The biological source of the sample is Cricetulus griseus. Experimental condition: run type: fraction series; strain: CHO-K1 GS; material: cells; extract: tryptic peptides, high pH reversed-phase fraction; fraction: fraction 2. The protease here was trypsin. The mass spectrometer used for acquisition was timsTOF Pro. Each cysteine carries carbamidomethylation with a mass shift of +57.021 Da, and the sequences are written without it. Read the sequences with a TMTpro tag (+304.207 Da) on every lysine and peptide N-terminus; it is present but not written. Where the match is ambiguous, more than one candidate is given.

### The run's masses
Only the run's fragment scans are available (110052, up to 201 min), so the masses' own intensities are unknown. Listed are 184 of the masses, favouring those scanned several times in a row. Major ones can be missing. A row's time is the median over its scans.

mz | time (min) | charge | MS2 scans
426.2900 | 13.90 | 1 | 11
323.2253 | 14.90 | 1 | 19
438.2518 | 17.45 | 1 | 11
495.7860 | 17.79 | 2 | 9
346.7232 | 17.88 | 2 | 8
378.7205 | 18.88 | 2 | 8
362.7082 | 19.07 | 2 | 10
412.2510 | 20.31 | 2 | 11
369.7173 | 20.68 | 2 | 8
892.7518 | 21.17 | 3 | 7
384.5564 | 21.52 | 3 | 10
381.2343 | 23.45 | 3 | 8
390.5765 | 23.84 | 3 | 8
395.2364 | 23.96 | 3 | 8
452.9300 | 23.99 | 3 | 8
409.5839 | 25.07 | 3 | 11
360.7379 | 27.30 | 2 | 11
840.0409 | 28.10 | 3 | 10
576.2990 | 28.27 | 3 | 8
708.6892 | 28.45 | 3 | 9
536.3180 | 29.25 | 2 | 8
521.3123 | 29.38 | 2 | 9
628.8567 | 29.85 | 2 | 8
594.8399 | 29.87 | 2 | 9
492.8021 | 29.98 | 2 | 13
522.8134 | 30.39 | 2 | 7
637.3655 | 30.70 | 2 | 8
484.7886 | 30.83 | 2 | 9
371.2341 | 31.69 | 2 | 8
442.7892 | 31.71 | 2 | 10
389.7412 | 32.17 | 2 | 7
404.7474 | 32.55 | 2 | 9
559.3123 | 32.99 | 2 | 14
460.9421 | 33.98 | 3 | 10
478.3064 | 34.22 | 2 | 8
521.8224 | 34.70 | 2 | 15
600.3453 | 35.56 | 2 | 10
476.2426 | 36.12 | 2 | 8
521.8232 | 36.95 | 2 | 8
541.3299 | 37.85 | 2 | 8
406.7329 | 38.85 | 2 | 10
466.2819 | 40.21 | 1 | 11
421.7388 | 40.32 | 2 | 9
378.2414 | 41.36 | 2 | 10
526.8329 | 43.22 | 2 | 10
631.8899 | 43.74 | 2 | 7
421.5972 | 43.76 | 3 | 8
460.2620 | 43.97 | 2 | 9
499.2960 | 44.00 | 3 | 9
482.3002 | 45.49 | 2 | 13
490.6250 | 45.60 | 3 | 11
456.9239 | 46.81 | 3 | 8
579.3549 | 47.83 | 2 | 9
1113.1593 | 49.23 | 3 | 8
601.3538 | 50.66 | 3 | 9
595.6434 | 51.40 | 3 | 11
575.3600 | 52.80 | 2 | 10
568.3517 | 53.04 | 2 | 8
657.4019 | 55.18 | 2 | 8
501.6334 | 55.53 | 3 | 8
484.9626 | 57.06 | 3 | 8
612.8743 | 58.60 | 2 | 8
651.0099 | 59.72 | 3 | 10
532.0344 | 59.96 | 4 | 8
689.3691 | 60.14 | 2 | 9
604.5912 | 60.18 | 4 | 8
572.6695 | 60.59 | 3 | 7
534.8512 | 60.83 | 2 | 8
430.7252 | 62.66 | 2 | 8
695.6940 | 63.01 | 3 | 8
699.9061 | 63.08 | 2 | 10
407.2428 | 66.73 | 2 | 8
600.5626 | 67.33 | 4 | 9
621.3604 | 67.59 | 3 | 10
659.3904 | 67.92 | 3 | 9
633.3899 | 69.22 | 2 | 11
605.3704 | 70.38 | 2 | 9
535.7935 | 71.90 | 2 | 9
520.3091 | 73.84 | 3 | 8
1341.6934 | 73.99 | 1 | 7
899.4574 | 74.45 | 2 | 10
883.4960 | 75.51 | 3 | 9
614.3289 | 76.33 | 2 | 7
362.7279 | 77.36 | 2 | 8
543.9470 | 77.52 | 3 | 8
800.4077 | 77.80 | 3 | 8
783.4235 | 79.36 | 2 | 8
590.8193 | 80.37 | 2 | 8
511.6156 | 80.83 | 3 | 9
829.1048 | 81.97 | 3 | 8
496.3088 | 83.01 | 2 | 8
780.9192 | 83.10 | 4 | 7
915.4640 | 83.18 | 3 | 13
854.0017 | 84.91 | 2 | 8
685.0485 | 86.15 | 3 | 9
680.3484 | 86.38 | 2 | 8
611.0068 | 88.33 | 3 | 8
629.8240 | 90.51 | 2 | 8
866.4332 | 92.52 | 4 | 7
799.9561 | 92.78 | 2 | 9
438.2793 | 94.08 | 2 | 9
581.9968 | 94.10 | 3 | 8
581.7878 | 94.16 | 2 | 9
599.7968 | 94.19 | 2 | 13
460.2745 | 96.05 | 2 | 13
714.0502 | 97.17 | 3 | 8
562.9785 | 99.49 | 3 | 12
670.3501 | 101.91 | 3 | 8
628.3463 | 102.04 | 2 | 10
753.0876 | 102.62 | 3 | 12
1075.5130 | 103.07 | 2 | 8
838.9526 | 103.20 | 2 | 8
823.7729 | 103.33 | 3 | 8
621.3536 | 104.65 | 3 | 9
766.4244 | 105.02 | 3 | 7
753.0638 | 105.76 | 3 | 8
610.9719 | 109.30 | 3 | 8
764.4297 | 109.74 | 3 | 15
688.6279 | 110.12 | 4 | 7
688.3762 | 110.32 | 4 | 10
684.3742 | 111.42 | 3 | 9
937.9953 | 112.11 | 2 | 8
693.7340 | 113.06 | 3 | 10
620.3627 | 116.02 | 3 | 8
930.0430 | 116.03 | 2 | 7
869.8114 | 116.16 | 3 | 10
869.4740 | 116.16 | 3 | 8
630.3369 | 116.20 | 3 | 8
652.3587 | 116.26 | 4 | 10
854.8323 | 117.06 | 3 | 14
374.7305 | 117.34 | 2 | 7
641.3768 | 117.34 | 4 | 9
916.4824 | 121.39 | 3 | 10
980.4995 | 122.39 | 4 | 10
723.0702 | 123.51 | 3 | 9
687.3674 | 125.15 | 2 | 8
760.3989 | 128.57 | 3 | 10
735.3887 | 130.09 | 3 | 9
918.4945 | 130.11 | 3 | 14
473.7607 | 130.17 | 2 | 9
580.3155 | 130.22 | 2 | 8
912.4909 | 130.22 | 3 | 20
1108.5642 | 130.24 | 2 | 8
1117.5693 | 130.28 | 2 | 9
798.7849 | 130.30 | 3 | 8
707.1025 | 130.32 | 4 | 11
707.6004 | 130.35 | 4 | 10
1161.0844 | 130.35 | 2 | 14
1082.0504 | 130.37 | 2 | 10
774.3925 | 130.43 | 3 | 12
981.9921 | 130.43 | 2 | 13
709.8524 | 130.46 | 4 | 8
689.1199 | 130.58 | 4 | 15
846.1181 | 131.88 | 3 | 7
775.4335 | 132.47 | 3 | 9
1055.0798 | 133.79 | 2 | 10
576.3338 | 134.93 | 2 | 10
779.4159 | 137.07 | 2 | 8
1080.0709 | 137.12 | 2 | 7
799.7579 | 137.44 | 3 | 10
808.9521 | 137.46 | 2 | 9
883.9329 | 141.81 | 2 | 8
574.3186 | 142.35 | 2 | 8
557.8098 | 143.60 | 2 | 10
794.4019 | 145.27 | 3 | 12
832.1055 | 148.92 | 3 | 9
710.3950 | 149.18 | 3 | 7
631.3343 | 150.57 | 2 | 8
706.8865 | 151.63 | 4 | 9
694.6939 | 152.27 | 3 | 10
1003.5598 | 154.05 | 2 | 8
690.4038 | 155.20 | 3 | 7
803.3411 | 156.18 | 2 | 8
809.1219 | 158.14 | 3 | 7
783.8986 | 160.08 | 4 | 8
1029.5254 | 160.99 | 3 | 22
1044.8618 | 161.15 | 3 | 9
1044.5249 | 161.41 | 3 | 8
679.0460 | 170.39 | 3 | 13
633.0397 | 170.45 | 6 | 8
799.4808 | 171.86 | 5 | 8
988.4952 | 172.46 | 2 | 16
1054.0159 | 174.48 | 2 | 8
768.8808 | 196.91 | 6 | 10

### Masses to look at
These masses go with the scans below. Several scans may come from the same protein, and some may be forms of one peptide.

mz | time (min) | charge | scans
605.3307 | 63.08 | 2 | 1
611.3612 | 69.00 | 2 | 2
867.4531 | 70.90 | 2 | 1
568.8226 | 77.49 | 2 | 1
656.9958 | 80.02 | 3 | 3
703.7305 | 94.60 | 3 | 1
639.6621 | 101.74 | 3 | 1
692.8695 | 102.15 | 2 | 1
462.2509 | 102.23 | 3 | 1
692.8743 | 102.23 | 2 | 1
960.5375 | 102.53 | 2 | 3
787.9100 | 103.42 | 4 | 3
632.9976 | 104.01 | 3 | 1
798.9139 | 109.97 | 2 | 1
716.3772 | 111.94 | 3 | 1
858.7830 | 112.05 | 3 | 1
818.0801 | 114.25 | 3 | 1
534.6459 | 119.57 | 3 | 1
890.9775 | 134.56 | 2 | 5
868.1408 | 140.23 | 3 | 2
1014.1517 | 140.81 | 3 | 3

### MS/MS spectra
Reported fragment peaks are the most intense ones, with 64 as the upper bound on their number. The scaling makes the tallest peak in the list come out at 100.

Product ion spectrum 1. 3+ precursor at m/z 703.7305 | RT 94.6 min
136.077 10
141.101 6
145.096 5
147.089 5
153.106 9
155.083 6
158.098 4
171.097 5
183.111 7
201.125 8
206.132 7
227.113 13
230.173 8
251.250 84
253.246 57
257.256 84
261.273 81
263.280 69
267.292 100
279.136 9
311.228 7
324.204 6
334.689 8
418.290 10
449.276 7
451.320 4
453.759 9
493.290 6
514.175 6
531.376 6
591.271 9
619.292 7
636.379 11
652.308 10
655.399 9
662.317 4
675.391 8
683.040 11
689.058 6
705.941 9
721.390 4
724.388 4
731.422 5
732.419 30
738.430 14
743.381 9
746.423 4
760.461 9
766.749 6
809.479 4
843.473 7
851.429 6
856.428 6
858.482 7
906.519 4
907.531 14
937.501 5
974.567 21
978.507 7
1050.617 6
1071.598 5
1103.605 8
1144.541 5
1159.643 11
Possible identities: {"LQEGLEAGTPATGEK": "90%"}
Interpreted peaks:
732.42 b4
974.57 b6
738.43 y4
453.76 y6(2+)
675.39 b3
451.32 y1
906.52 y6
809.48 y5

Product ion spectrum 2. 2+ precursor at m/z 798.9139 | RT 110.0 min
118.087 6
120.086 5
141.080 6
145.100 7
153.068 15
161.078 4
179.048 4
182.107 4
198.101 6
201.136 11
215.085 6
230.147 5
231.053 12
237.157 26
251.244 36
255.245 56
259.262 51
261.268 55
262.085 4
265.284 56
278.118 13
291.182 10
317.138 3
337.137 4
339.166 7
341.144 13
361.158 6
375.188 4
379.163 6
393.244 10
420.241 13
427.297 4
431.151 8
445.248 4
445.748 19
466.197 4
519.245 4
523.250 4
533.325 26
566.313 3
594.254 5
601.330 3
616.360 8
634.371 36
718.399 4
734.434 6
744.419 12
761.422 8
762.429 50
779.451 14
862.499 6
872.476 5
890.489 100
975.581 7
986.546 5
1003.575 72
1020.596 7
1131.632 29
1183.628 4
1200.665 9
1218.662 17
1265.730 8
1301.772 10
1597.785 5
Possible identities: {"DITQQLQSTCV": "99%"}
Interpreted peaks:
890.49 b5
1003.58 b6
762.43 b4
634.37 b3
1131.63 b7
533.33 b2
1218.66 b8
420.24 b1
278.12 y2
744.42 b4-H2O
1200.67 b8-H2O
616.36 b3-H2O
975.58 a6
118.09 y1
361.16 y3-H2O
862.50 a5
734.43 a4
379.16 y3
872.48 b5-H2O
986.55 b6-NH3
594.25 y5
262.09 internal TC
466.20 y4

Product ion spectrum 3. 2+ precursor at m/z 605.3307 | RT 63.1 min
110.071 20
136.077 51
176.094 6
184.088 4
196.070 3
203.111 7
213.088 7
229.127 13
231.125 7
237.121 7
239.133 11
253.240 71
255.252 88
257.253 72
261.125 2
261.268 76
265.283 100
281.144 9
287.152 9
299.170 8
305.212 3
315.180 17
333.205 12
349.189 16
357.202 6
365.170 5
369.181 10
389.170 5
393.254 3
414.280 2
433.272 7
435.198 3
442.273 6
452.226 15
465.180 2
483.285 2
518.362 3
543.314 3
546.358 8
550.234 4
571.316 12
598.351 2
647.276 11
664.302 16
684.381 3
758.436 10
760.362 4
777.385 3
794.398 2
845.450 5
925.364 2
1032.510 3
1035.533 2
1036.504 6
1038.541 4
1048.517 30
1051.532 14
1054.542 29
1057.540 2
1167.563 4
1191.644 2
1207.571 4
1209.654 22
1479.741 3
Possible identities: unknown

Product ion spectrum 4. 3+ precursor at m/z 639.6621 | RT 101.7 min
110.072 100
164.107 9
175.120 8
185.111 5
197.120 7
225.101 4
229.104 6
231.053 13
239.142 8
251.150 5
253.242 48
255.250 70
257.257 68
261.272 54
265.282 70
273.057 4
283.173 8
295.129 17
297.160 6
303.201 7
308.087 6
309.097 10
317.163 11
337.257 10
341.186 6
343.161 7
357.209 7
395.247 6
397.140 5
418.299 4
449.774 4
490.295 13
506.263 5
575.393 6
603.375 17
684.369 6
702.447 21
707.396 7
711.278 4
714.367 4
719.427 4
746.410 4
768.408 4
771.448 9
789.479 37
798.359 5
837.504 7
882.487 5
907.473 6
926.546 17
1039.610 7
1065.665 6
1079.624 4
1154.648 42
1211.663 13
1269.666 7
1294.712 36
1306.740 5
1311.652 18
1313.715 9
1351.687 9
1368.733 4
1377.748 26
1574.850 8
Possible identities: {"NALVSHLDGTTPVCE": "99%"}
Interpreted peaks:
110.07 H immonium
1154.65 b8
789.48 b5
1294.71 b10-H2O
702.45 b4
603.38 b3
926.55 b6
490.30 b2
1211.66 b9
1039.61 b7
707.40 b11(2+)
575.39 a3
308.09 y2

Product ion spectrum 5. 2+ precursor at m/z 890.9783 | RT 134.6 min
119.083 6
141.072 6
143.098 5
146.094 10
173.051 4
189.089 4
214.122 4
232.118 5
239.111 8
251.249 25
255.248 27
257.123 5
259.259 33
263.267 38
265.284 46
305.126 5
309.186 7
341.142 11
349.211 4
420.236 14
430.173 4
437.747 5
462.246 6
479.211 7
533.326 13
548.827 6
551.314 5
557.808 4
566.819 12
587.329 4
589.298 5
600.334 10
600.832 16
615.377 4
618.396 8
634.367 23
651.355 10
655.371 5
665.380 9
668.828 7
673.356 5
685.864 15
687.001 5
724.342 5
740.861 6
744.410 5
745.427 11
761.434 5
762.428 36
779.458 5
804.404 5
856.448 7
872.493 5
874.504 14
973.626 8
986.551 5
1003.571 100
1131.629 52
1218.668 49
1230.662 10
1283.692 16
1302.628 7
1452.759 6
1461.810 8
Compared with scan 2, the neutral mass is about 184.13 Da heavier. The peaks in common include that scan's b1, b2, b3, b4, b6, b7 and b8. Shifted by that mass: that scan's y2 to 462.25 (y4 here).
Possible identities: {"DITQQLQSTCVAL": "99%"}
Interpreted peaks:
1003.57 b6
1131.63 b7
1218.67 b8
762.43 b4
634.37 b3
420.24 b1
533.33 b2
462.25 y4
986.55 b6-NH3
744.41 b4-H2O
872.49 b5-H2O

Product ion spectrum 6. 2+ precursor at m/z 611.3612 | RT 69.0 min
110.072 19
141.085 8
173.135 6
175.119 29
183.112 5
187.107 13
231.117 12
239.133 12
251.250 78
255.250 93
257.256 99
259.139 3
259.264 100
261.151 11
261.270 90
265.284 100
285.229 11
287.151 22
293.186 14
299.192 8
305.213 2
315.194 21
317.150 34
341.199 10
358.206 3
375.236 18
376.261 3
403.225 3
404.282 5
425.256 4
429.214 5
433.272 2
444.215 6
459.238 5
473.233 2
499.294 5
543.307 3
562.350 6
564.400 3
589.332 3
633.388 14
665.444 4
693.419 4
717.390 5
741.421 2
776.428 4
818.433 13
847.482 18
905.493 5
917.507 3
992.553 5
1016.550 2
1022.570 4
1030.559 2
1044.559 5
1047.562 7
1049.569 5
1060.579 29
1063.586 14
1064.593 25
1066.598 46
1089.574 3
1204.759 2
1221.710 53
Possible identities: {"VTGAVDVTR": "90%"}
Interpreted peaks:
1221.71 prec
175.12 y1
847.48 b6
375.24 y3
633.39 b4
818.43 y8
562.35 b3
404.28 b1
717.39 y7
589.33 y5
259.14 y2-NH3
358.21 y3-NH3
473.23 y4-NH3
305.21 intact tag

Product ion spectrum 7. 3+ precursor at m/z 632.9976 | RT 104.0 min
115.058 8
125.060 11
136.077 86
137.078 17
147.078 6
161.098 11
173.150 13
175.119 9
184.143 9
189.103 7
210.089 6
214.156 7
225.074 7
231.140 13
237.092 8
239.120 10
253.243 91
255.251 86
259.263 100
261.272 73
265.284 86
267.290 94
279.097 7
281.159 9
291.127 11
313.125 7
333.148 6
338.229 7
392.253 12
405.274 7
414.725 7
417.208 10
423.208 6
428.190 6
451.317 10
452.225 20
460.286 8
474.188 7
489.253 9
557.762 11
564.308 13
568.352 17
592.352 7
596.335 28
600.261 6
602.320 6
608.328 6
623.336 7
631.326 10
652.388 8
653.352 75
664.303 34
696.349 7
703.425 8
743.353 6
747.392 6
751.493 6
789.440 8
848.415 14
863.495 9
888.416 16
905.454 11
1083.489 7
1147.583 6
Possible identities: {"AGYGPIEQLPDYNR": "99%"}
Interpreted peaks:
136.08 Y immonium
653.35 b4
664.30 y5
596.34 b3
452.23 y3
888.42 y7-NH3
905.45 y7
863.50 b6
175.12 y1
405.27 a2
1147.58 y9

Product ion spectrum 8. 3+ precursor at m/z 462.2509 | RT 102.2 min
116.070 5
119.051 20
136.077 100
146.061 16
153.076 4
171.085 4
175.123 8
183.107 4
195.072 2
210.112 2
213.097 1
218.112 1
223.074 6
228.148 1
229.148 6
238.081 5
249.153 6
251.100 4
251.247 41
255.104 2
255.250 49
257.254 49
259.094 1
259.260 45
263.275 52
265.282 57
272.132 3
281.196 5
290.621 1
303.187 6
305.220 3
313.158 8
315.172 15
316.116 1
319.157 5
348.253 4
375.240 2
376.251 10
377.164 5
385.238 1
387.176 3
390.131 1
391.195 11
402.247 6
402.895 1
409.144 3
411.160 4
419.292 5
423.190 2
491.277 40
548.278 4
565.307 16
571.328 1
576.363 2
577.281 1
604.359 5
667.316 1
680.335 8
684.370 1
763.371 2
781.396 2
Possible identities: {"ADLTDYLNR": "99%"}
Interpreted peaks:
136.08 Y immonium
491.28 b2
565.31 y4
391.20 y6(2+)
376.25 b1
680.34 y5
402.25 y3
604.36 b3
548.28 y4-NH3
348.25 a1
272.13 y2-NH3
763.37 y6-H2O
576.36 a3

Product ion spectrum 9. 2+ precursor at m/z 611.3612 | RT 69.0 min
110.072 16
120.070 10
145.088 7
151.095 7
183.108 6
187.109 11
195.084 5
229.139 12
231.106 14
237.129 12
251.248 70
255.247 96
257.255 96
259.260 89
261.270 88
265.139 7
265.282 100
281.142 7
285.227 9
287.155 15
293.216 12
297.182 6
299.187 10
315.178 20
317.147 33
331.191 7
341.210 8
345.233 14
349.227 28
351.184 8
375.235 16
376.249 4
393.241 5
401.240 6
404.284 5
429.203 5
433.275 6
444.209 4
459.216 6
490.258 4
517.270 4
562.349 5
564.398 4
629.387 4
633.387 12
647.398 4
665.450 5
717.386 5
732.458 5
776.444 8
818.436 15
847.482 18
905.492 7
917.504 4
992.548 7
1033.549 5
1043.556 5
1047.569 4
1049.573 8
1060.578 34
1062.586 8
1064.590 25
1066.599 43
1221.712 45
The same precursor as scan 6 and at about the same time. Recurring here: that scan's b1, b3, b4, b6, y3, y7 and y8.
Possible identities: {"VTGAVDVTR": "90%"}
Interpreted peaks:
1221.71 prec
847.48 b6
375.24 y3
818.44 y8
633.39 b4
732.46 b5
404.28 b1
562.35 b3
717.39 y7
490.26 y4

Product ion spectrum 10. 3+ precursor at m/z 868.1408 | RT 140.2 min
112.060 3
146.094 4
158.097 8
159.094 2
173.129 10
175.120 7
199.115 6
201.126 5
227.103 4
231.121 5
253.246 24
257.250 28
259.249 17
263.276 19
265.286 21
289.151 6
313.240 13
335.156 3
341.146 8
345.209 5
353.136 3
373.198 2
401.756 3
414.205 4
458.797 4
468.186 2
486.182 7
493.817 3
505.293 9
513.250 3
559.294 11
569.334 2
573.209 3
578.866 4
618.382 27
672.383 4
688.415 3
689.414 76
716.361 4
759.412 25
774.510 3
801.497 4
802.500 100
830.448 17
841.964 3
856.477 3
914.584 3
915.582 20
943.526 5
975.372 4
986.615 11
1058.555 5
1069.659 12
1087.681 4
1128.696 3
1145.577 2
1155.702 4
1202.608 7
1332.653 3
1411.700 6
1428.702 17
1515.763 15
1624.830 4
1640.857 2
Possible identities: {"AELALIATSPEGSDLASLQQQR": "99%"}
Interpreted peaks:
802.50 b5
689.41 b4
618.38 b3
759.41 y6
915.58 b6
830.45 y7
1428.70 y13
1515.76 y14
1069.66 b8-H2O
986.62 b7
559.29 y4
505.29 b2
175.12 y1
1202.61 y11
486.18 internal PEGSD
1411.70 y13-NH3
943.53 y8
1058.56 y9
414.21 y3-NH3
1087.68 b8
227.10 internal PE
672.38 y5
1145.58 y10

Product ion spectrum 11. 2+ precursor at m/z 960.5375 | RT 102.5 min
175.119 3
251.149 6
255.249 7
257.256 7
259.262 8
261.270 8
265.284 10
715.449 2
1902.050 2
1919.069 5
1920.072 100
Possible identities: {"LTQEQVSDSQVLIR": "60%", "something unlisted": "40%"}
Interpreted peaks:
1920.07 prec
175.12 y1
715.45 y6

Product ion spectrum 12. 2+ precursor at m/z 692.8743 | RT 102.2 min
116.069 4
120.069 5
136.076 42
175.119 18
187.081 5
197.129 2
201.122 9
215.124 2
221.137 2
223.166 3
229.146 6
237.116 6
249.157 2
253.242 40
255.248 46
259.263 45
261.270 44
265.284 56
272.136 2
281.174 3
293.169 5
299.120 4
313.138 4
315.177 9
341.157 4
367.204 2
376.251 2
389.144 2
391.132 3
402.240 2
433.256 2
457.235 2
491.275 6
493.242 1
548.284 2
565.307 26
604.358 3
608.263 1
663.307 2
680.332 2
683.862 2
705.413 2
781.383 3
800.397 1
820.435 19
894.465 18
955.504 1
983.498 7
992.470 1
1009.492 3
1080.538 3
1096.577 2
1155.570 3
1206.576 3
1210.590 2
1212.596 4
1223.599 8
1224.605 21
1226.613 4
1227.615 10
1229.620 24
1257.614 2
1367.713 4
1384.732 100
The same neutral mass as scan 8, in a different charge state and at about the same time. Recurring here: scan 8's b1, b2, b3, y3, y4 and y5.
Possible identities: {"ADLTDYLNR": "99%"}
Interpreted peaks:
1384.73 prec
136.08 Y immonium
565.31 y4
820.44 b5
175.12 y1
894.47 y7
983.50 b6
491.28 b2
604.36 b3
1009.49 y8
781.38 y6
402.24 y3
663.31 y5-NH3
376.25 b1
680.33 y5
705.41 b4
548.28 y4-NH3
683.86 prec-H2O(2+)
1096.58 b7
272.14 y2-NH3
992.47 y8-NH3
955.50 a6

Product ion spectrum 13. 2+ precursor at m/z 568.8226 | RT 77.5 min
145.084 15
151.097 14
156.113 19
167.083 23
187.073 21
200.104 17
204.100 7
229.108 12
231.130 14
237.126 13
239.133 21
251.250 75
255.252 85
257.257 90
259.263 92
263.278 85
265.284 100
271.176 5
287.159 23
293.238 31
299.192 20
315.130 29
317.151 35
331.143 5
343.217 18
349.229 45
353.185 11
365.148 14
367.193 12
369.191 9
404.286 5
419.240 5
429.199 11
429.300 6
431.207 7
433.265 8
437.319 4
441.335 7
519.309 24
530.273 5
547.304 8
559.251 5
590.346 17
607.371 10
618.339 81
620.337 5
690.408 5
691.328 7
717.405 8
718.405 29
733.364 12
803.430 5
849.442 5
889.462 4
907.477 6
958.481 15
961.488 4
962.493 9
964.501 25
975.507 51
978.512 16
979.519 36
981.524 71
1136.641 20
Possible identities: {"VDAQMLR": "90%"}
Interpreted peaks:
618.34 y5
718.41 b4
519.31 b2
1136.64 prec
590.35 b3
733.36 y6
367.19 y6(2+)
547.30 y4
419.24 y3
530.27 y4-NH3
690.41 a4
404.29 b1
271.18 y2-NH3
849.44 b5

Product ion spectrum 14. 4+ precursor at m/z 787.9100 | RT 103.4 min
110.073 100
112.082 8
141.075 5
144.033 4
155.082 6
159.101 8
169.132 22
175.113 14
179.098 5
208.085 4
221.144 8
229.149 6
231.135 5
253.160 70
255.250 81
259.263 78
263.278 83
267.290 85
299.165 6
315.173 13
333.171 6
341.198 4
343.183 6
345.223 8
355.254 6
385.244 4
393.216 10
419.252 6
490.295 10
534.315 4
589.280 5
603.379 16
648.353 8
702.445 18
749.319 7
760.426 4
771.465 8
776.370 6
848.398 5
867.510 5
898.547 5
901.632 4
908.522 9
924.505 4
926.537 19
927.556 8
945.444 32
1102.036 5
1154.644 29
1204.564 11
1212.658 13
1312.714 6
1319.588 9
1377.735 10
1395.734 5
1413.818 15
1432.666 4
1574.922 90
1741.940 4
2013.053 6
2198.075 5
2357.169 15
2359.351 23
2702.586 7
Against scan 4, this peptide measures about 1231.65 Da heavier. Recurring here: scan 4's b2, b3, b4, b6 and b8.
Possible identities: {"NALVSHLDGTTPVCEDIGRSLLTYGR": "90%"}
Interpreted peaks:
110.07 H immonium
1154.64 b8
926.54 b6
702.45 b4
603.38 b3
1377.74 b23(2+)
490.30 b2
908.52 b6-H2O
648.35 b10-NH3(2+)
771.47 b5-H2O
1312.71 b10
419.25 b1
1395.73 b11-H2O
898.55 a6

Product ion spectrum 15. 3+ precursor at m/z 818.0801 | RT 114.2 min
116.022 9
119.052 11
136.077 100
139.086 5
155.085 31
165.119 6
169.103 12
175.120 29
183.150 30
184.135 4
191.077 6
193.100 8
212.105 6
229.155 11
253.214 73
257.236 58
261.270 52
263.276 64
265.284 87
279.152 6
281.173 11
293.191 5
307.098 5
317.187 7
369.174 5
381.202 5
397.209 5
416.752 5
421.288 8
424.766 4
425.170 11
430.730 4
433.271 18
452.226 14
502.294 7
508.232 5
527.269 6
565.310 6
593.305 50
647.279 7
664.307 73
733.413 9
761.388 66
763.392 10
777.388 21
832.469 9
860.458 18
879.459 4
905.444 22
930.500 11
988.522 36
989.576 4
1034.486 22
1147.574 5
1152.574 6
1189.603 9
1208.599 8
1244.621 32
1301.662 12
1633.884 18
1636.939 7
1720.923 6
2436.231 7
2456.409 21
Relative to scan 7, this peptide measures about 555.25 Da heavier. Recurring here: scan 7's y1, y3, y5, y7 and y9. Moved by the same mass: that scan's b4 to 1208.60 (b9 here).
Possible identities: {"QCPAVAGYGPIEQLPDYNR": "99%"}
Interpreted peaks:
136.08 Y immonium
664.31 y5
761.39 b4
593.31 b2
988.52 b7
1244.62 y10
175.12 y1
905.44 y7
1034.49 y8
777.39 y6
433.27 b1
860.46 b5
452.23 y3
1301.66 y11
832.47 a5
1208.60 b9
647.28 y5-NH3
565.31 a2
1147.57 y9
397.21 internal GPIE

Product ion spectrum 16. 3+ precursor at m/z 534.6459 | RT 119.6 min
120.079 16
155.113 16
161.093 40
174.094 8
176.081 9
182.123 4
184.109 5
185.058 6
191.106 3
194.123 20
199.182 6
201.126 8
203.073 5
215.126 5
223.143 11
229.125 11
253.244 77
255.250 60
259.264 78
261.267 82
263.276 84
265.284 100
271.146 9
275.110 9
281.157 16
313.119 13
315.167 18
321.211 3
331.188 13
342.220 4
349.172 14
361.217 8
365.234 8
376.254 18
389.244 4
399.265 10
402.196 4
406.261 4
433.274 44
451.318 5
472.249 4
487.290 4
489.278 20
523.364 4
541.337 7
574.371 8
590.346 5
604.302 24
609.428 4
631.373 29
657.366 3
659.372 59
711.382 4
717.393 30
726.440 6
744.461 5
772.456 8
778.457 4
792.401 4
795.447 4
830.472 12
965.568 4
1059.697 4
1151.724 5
Possible identities: {"AGPELLLDSNIR": "99%"}
Interpreted peaks:
659.37 b4
433.27 b2
717.39 y6
631.37 a4
604.30 y5
489.28 y4
376.25 b1
830.47 y7
772.46 b5
744.46 a5
472.25 y4-NH3

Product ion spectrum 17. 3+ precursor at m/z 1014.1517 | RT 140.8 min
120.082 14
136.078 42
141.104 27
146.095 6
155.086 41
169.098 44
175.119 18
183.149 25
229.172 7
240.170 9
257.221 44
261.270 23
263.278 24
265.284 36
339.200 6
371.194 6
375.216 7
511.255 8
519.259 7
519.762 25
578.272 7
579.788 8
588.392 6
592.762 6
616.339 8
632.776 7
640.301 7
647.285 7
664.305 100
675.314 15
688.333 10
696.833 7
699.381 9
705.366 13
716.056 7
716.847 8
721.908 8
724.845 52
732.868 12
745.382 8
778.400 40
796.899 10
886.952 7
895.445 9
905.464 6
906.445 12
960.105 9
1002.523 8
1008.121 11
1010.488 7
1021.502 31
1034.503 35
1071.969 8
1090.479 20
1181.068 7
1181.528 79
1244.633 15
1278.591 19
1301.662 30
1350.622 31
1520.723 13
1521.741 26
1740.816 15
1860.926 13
Against scan 15, this peptide measures about 588.21 Da heavier. Shared peaks include that scan's y1, y5, y7, y8, y10 and y11. Shifted by that mass: that scan's b1 to 1021.50 (b5 here), b2 to 1181.53 (b6 here).
Possible identities: {"YFYDQCPAVAGYGPIEQLPDYNR": "99%"}
Interpreted peaks:
664.31 y5
1181.53 b6
169.10 internal PA
136.08 Y immonium
778.40 b3
1034.50 y8
1021.50 b5
1301.66 y11
141.10 internal PA-CO
1521.74 y13
1278.59 b7
175.12 y1
1244.63 y10
120.08 F immonium
732.87 y12(2+)
796.90 y14(2+)
647.29 y5-NH3
1010.49 y18(2+)
905.46 y7
371.19 internal IEQ

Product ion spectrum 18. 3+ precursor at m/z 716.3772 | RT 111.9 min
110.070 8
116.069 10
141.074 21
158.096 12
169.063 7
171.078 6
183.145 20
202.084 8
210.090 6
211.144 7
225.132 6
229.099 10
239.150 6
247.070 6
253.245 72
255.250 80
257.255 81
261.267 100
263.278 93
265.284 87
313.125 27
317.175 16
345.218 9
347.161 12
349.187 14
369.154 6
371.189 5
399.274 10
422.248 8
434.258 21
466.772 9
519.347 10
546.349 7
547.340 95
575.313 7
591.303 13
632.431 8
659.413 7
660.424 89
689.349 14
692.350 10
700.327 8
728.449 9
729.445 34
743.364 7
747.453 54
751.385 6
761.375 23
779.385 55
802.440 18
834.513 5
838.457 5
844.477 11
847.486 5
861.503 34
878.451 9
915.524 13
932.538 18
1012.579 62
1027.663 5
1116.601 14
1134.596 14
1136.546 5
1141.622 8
Possible identities: {"NGDTSVQEPLLNLEGTR": "99%"}
Interpreted peaks:
1012.58 y9
779.39 b5
761.38 b5-H2O
802.44 y7
689.35 y6
591.30 b3
915.52 y8
692.35 b4
878.45 b6
1141.62 y10
575.31 y5
751.39 a5

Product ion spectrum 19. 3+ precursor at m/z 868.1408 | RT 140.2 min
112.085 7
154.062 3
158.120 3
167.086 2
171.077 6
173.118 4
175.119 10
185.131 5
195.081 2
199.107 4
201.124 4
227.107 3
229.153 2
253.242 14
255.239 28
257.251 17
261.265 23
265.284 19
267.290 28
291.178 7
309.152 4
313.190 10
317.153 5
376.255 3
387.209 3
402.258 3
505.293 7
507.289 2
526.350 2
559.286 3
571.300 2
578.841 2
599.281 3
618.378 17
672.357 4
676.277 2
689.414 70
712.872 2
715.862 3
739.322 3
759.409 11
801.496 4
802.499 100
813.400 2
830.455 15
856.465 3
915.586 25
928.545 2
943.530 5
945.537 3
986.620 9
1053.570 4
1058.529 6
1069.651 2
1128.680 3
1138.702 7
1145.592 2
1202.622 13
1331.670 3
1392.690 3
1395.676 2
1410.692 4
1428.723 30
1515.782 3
The same precursor as scan 10 and at about the same time. Shared peaks include that scan's y1, y4, y6, y7, y8, y10, y11 and y13.
Possible identities: {"AELALIATSPEGSDLASLQQQR": "99%"}
Interpreted peaks:
802.50 b5
689.41 b4
1428.72 y13
915.59 b6
618.38 b3
830.46 y7
1202.62 y11
759.41 y6
175.12 y1
986.62 b7
505.29 b2
943.53 y8
1410.69 y13-H2O
201.12 internal SL
376.26 b1
1331.67 y12
559.29 y4
1069.65 b8-H2O
1145.59 y10

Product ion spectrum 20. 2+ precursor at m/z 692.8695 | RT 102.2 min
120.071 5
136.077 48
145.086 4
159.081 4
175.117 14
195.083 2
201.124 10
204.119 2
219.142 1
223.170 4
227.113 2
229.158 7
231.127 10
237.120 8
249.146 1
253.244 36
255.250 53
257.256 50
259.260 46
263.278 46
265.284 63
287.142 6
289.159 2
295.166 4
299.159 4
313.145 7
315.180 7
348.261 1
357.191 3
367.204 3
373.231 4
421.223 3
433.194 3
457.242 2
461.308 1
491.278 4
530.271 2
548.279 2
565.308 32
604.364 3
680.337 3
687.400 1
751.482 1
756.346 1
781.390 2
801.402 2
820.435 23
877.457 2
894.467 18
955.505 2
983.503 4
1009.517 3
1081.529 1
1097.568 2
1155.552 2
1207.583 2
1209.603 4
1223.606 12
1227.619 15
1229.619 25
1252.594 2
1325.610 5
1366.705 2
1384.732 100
Same neutral mass as scan 8, at another charge and at about the same time. Shared peaks include that scan's b2, b3, y4 and y5.
Possible identities: {"ADLTDYLNR": "99%"}
Interpreted peaks:
1384.73 prec
136.08 Y immonium
565.31 y4
820.44 b5
894.47 y7
175.12 y1
983.50 b6
491.28 b2
604.36 b3
680.34 y5
548.28 y4-NH3
955.51 a6
781.39 y6
289.16 y2
348.26 a1
687.40 b4-H2O

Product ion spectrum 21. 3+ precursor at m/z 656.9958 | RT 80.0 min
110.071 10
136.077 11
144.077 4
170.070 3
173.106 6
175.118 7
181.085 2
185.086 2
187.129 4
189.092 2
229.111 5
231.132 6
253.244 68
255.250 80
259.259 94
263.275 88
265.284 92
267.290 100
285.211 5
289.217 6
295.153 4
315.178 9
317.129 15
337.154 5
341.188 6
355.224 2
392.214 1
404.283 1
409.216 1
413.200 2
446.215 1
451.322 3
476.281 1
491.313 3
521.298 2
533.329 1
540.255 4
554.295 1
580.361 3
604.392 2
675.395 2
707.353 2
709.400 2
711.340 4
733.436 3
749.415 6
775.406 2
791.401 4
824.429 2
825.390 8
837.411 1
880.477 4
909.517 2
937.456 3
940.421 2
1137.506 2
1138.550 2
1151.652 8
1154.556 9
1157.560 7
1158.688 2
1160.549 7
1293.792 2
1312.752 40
Possible identities: {"EVESMGAHLNAYSTR": "85%", "something unlisted": "15%"}
Interpreted peaks:
136.08 Y immonium
110.07 H immonium
175.12 y1
749.42 b4
711.34 y6
937.46 b6
824.43 y7
533.33 b2

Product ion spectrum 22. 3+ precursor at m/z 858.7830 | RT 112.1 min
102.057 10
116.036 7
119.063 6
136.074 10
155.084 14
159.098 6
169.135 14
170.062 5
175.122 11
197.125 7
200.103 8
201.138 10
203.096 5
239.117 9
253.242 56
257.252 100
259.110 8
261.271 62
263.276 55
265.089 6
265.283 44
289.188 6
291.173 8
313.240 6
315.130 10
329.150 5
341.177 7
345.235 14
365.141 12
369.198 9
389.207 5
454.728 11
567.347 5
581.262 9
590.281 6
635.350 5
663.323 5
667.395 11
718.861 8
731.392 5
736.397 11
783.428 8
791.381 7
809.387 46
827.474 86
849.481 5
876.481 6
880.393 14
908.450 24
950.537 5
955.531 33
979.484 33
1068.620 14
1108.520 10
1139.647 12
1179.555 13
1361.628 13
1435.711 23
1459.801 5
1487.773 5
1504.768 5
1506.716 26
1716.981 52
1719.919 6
Possible identities: {"CNTEVAEAQQALQPVQQSIR": "99%"}
Interpreted peaks:
827.47 y7
809.39 b4
955.53 y8
979.48 b6
1506.72 b11
908.45 b5
1068.62 y9
1179.56 b8
1139.65 y10
175.12 y1
1108.52 b7
791.38 b4-H2O

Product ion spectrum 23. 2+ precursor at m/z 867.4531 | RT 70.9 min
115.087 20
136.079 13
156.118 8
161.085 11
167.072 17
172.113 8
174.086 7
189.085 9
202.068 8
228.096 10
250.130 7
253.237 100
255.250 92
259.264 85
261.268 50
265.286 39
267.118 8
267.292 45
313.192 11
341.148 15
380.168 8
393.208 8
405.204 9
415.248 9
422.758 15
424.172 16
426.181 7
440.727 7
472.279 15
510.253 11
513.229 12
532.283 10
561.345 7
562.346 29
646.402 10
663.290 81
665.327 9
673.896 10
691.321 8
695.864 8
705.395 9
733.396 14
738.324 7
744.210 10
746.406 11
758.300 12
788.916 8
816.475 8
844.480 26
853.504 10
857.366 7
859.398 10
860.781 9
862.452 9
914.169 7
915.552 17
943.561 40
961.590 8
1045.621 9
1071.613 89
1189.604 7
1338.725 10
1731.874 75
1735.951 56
Possible identities: {"ASVGPQVQPSTSSAN": "60%", "something unlisted": "40%"}
Interpreted peaks:
1071.61 b8
663.29 y7
943.56 b7
562.35 b3
844.48 b6
915.55 a7
1338.73 b11-H2O

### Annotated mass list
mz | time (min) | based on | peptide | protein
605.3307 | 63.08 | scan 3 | no label | -
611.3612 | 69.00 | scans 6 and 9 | VTGAVDVTR | Perilipin (A0A061I1Y6)
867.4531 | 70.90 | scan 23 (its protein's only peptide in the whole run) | ASVGPQVQPSTSSAN (uncertain) | Znf830, if the peptide is right (rests on one peptide)
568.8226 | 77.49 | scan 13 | VDAQMLR | Solute carrier family 26 member 6-like protein (A0A061I4F6)
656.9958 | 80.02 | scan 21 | EVESMGAHLNAYSTR | Solute carrier family 26 member 6-like protein (A0A061I4F6)
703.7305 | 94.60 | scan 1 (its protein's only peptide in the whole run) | LQEGLEAGTPATGEK | Med24 (rests on one peptide)
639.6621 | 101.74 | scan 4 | NALVSHLDGTTPVCE | Solute carrier family 26 member 6-like protein (A0A061I4F6)
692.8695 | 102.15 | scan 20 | ADLTDYLNR | Solute carrier family 26 member 6-like protein (A0A061I4F6)
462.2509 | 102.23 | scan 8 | ADLTDYLNR | Solute carrier family 26 member 6-like protein (A0A061I4F6)
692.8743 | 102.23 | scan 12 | ADLTDYLNR | Solute carrier family 26 member 6-like protein (A0A061I4F6)
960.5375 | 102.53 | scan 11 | LTQEQVSDSQVLIR (uncertain) | Emc3, if the peptide is right
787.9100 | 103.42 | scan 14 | NALVSHLDGTTPVCEDIGRSLLTYGR | Solute carrier family 26 member 6-like protein (A0A061I4F6)
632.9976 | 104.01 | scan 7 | AGYGPIEQLPDYNR | Solute carrier family 26 member 6-like protein (A0A061I4F6)
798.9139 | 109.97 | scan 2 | DITQQLQSTCV | Perilipin (A0A061I1Y6)
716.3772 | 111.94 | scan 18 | NGDTSVQEPLLNLEGTR | Mrps34
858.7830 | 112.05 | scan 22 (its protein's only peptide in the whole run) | CNTEVAEAQQALQPVQQSIR | Shprh (rests on one peptide)
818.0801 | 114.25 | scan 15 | QCPAVAGYGPIEQLPDYNR | Solute carrier family 26 member 6-like protein (A0A061I4F6)
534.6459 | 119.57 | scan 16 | AGPELLLDSNIR | Emc3
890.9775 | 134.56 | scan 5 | DITQQLQSTCVAL | Perilipin (A0A061I1Y6)
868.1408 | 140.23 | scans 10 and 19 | AELALIATSPEGSDLASLQQQR | Perilipin (A0A061I1Y6)
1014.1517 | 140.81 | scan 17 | YFYDQCPAVAGYGPIEQLPDYNR | Solute carrier family 26 member 6-like protein (A0A061I4F6)

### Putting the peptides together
- Scans 2, 5, 6, 9, 10 and 19: 4 peptides of Perilipin (H671_5g15172, A0A061I1Y6). These scans cover residues 177-185, 239-260 and 362-374 of its 466 residues.
- Scans 4, 7, 8, 12, 13, 14, 15, 17, 20 and 21: 8 peptides of Solute carrier family 26 member 6-like protein (H671_4g13293, A0A061I4F6). These scans cover residues 964-978, 1066-1074, 1249-1274, 1288-1294 and 1300-1322 of its 1332 residues.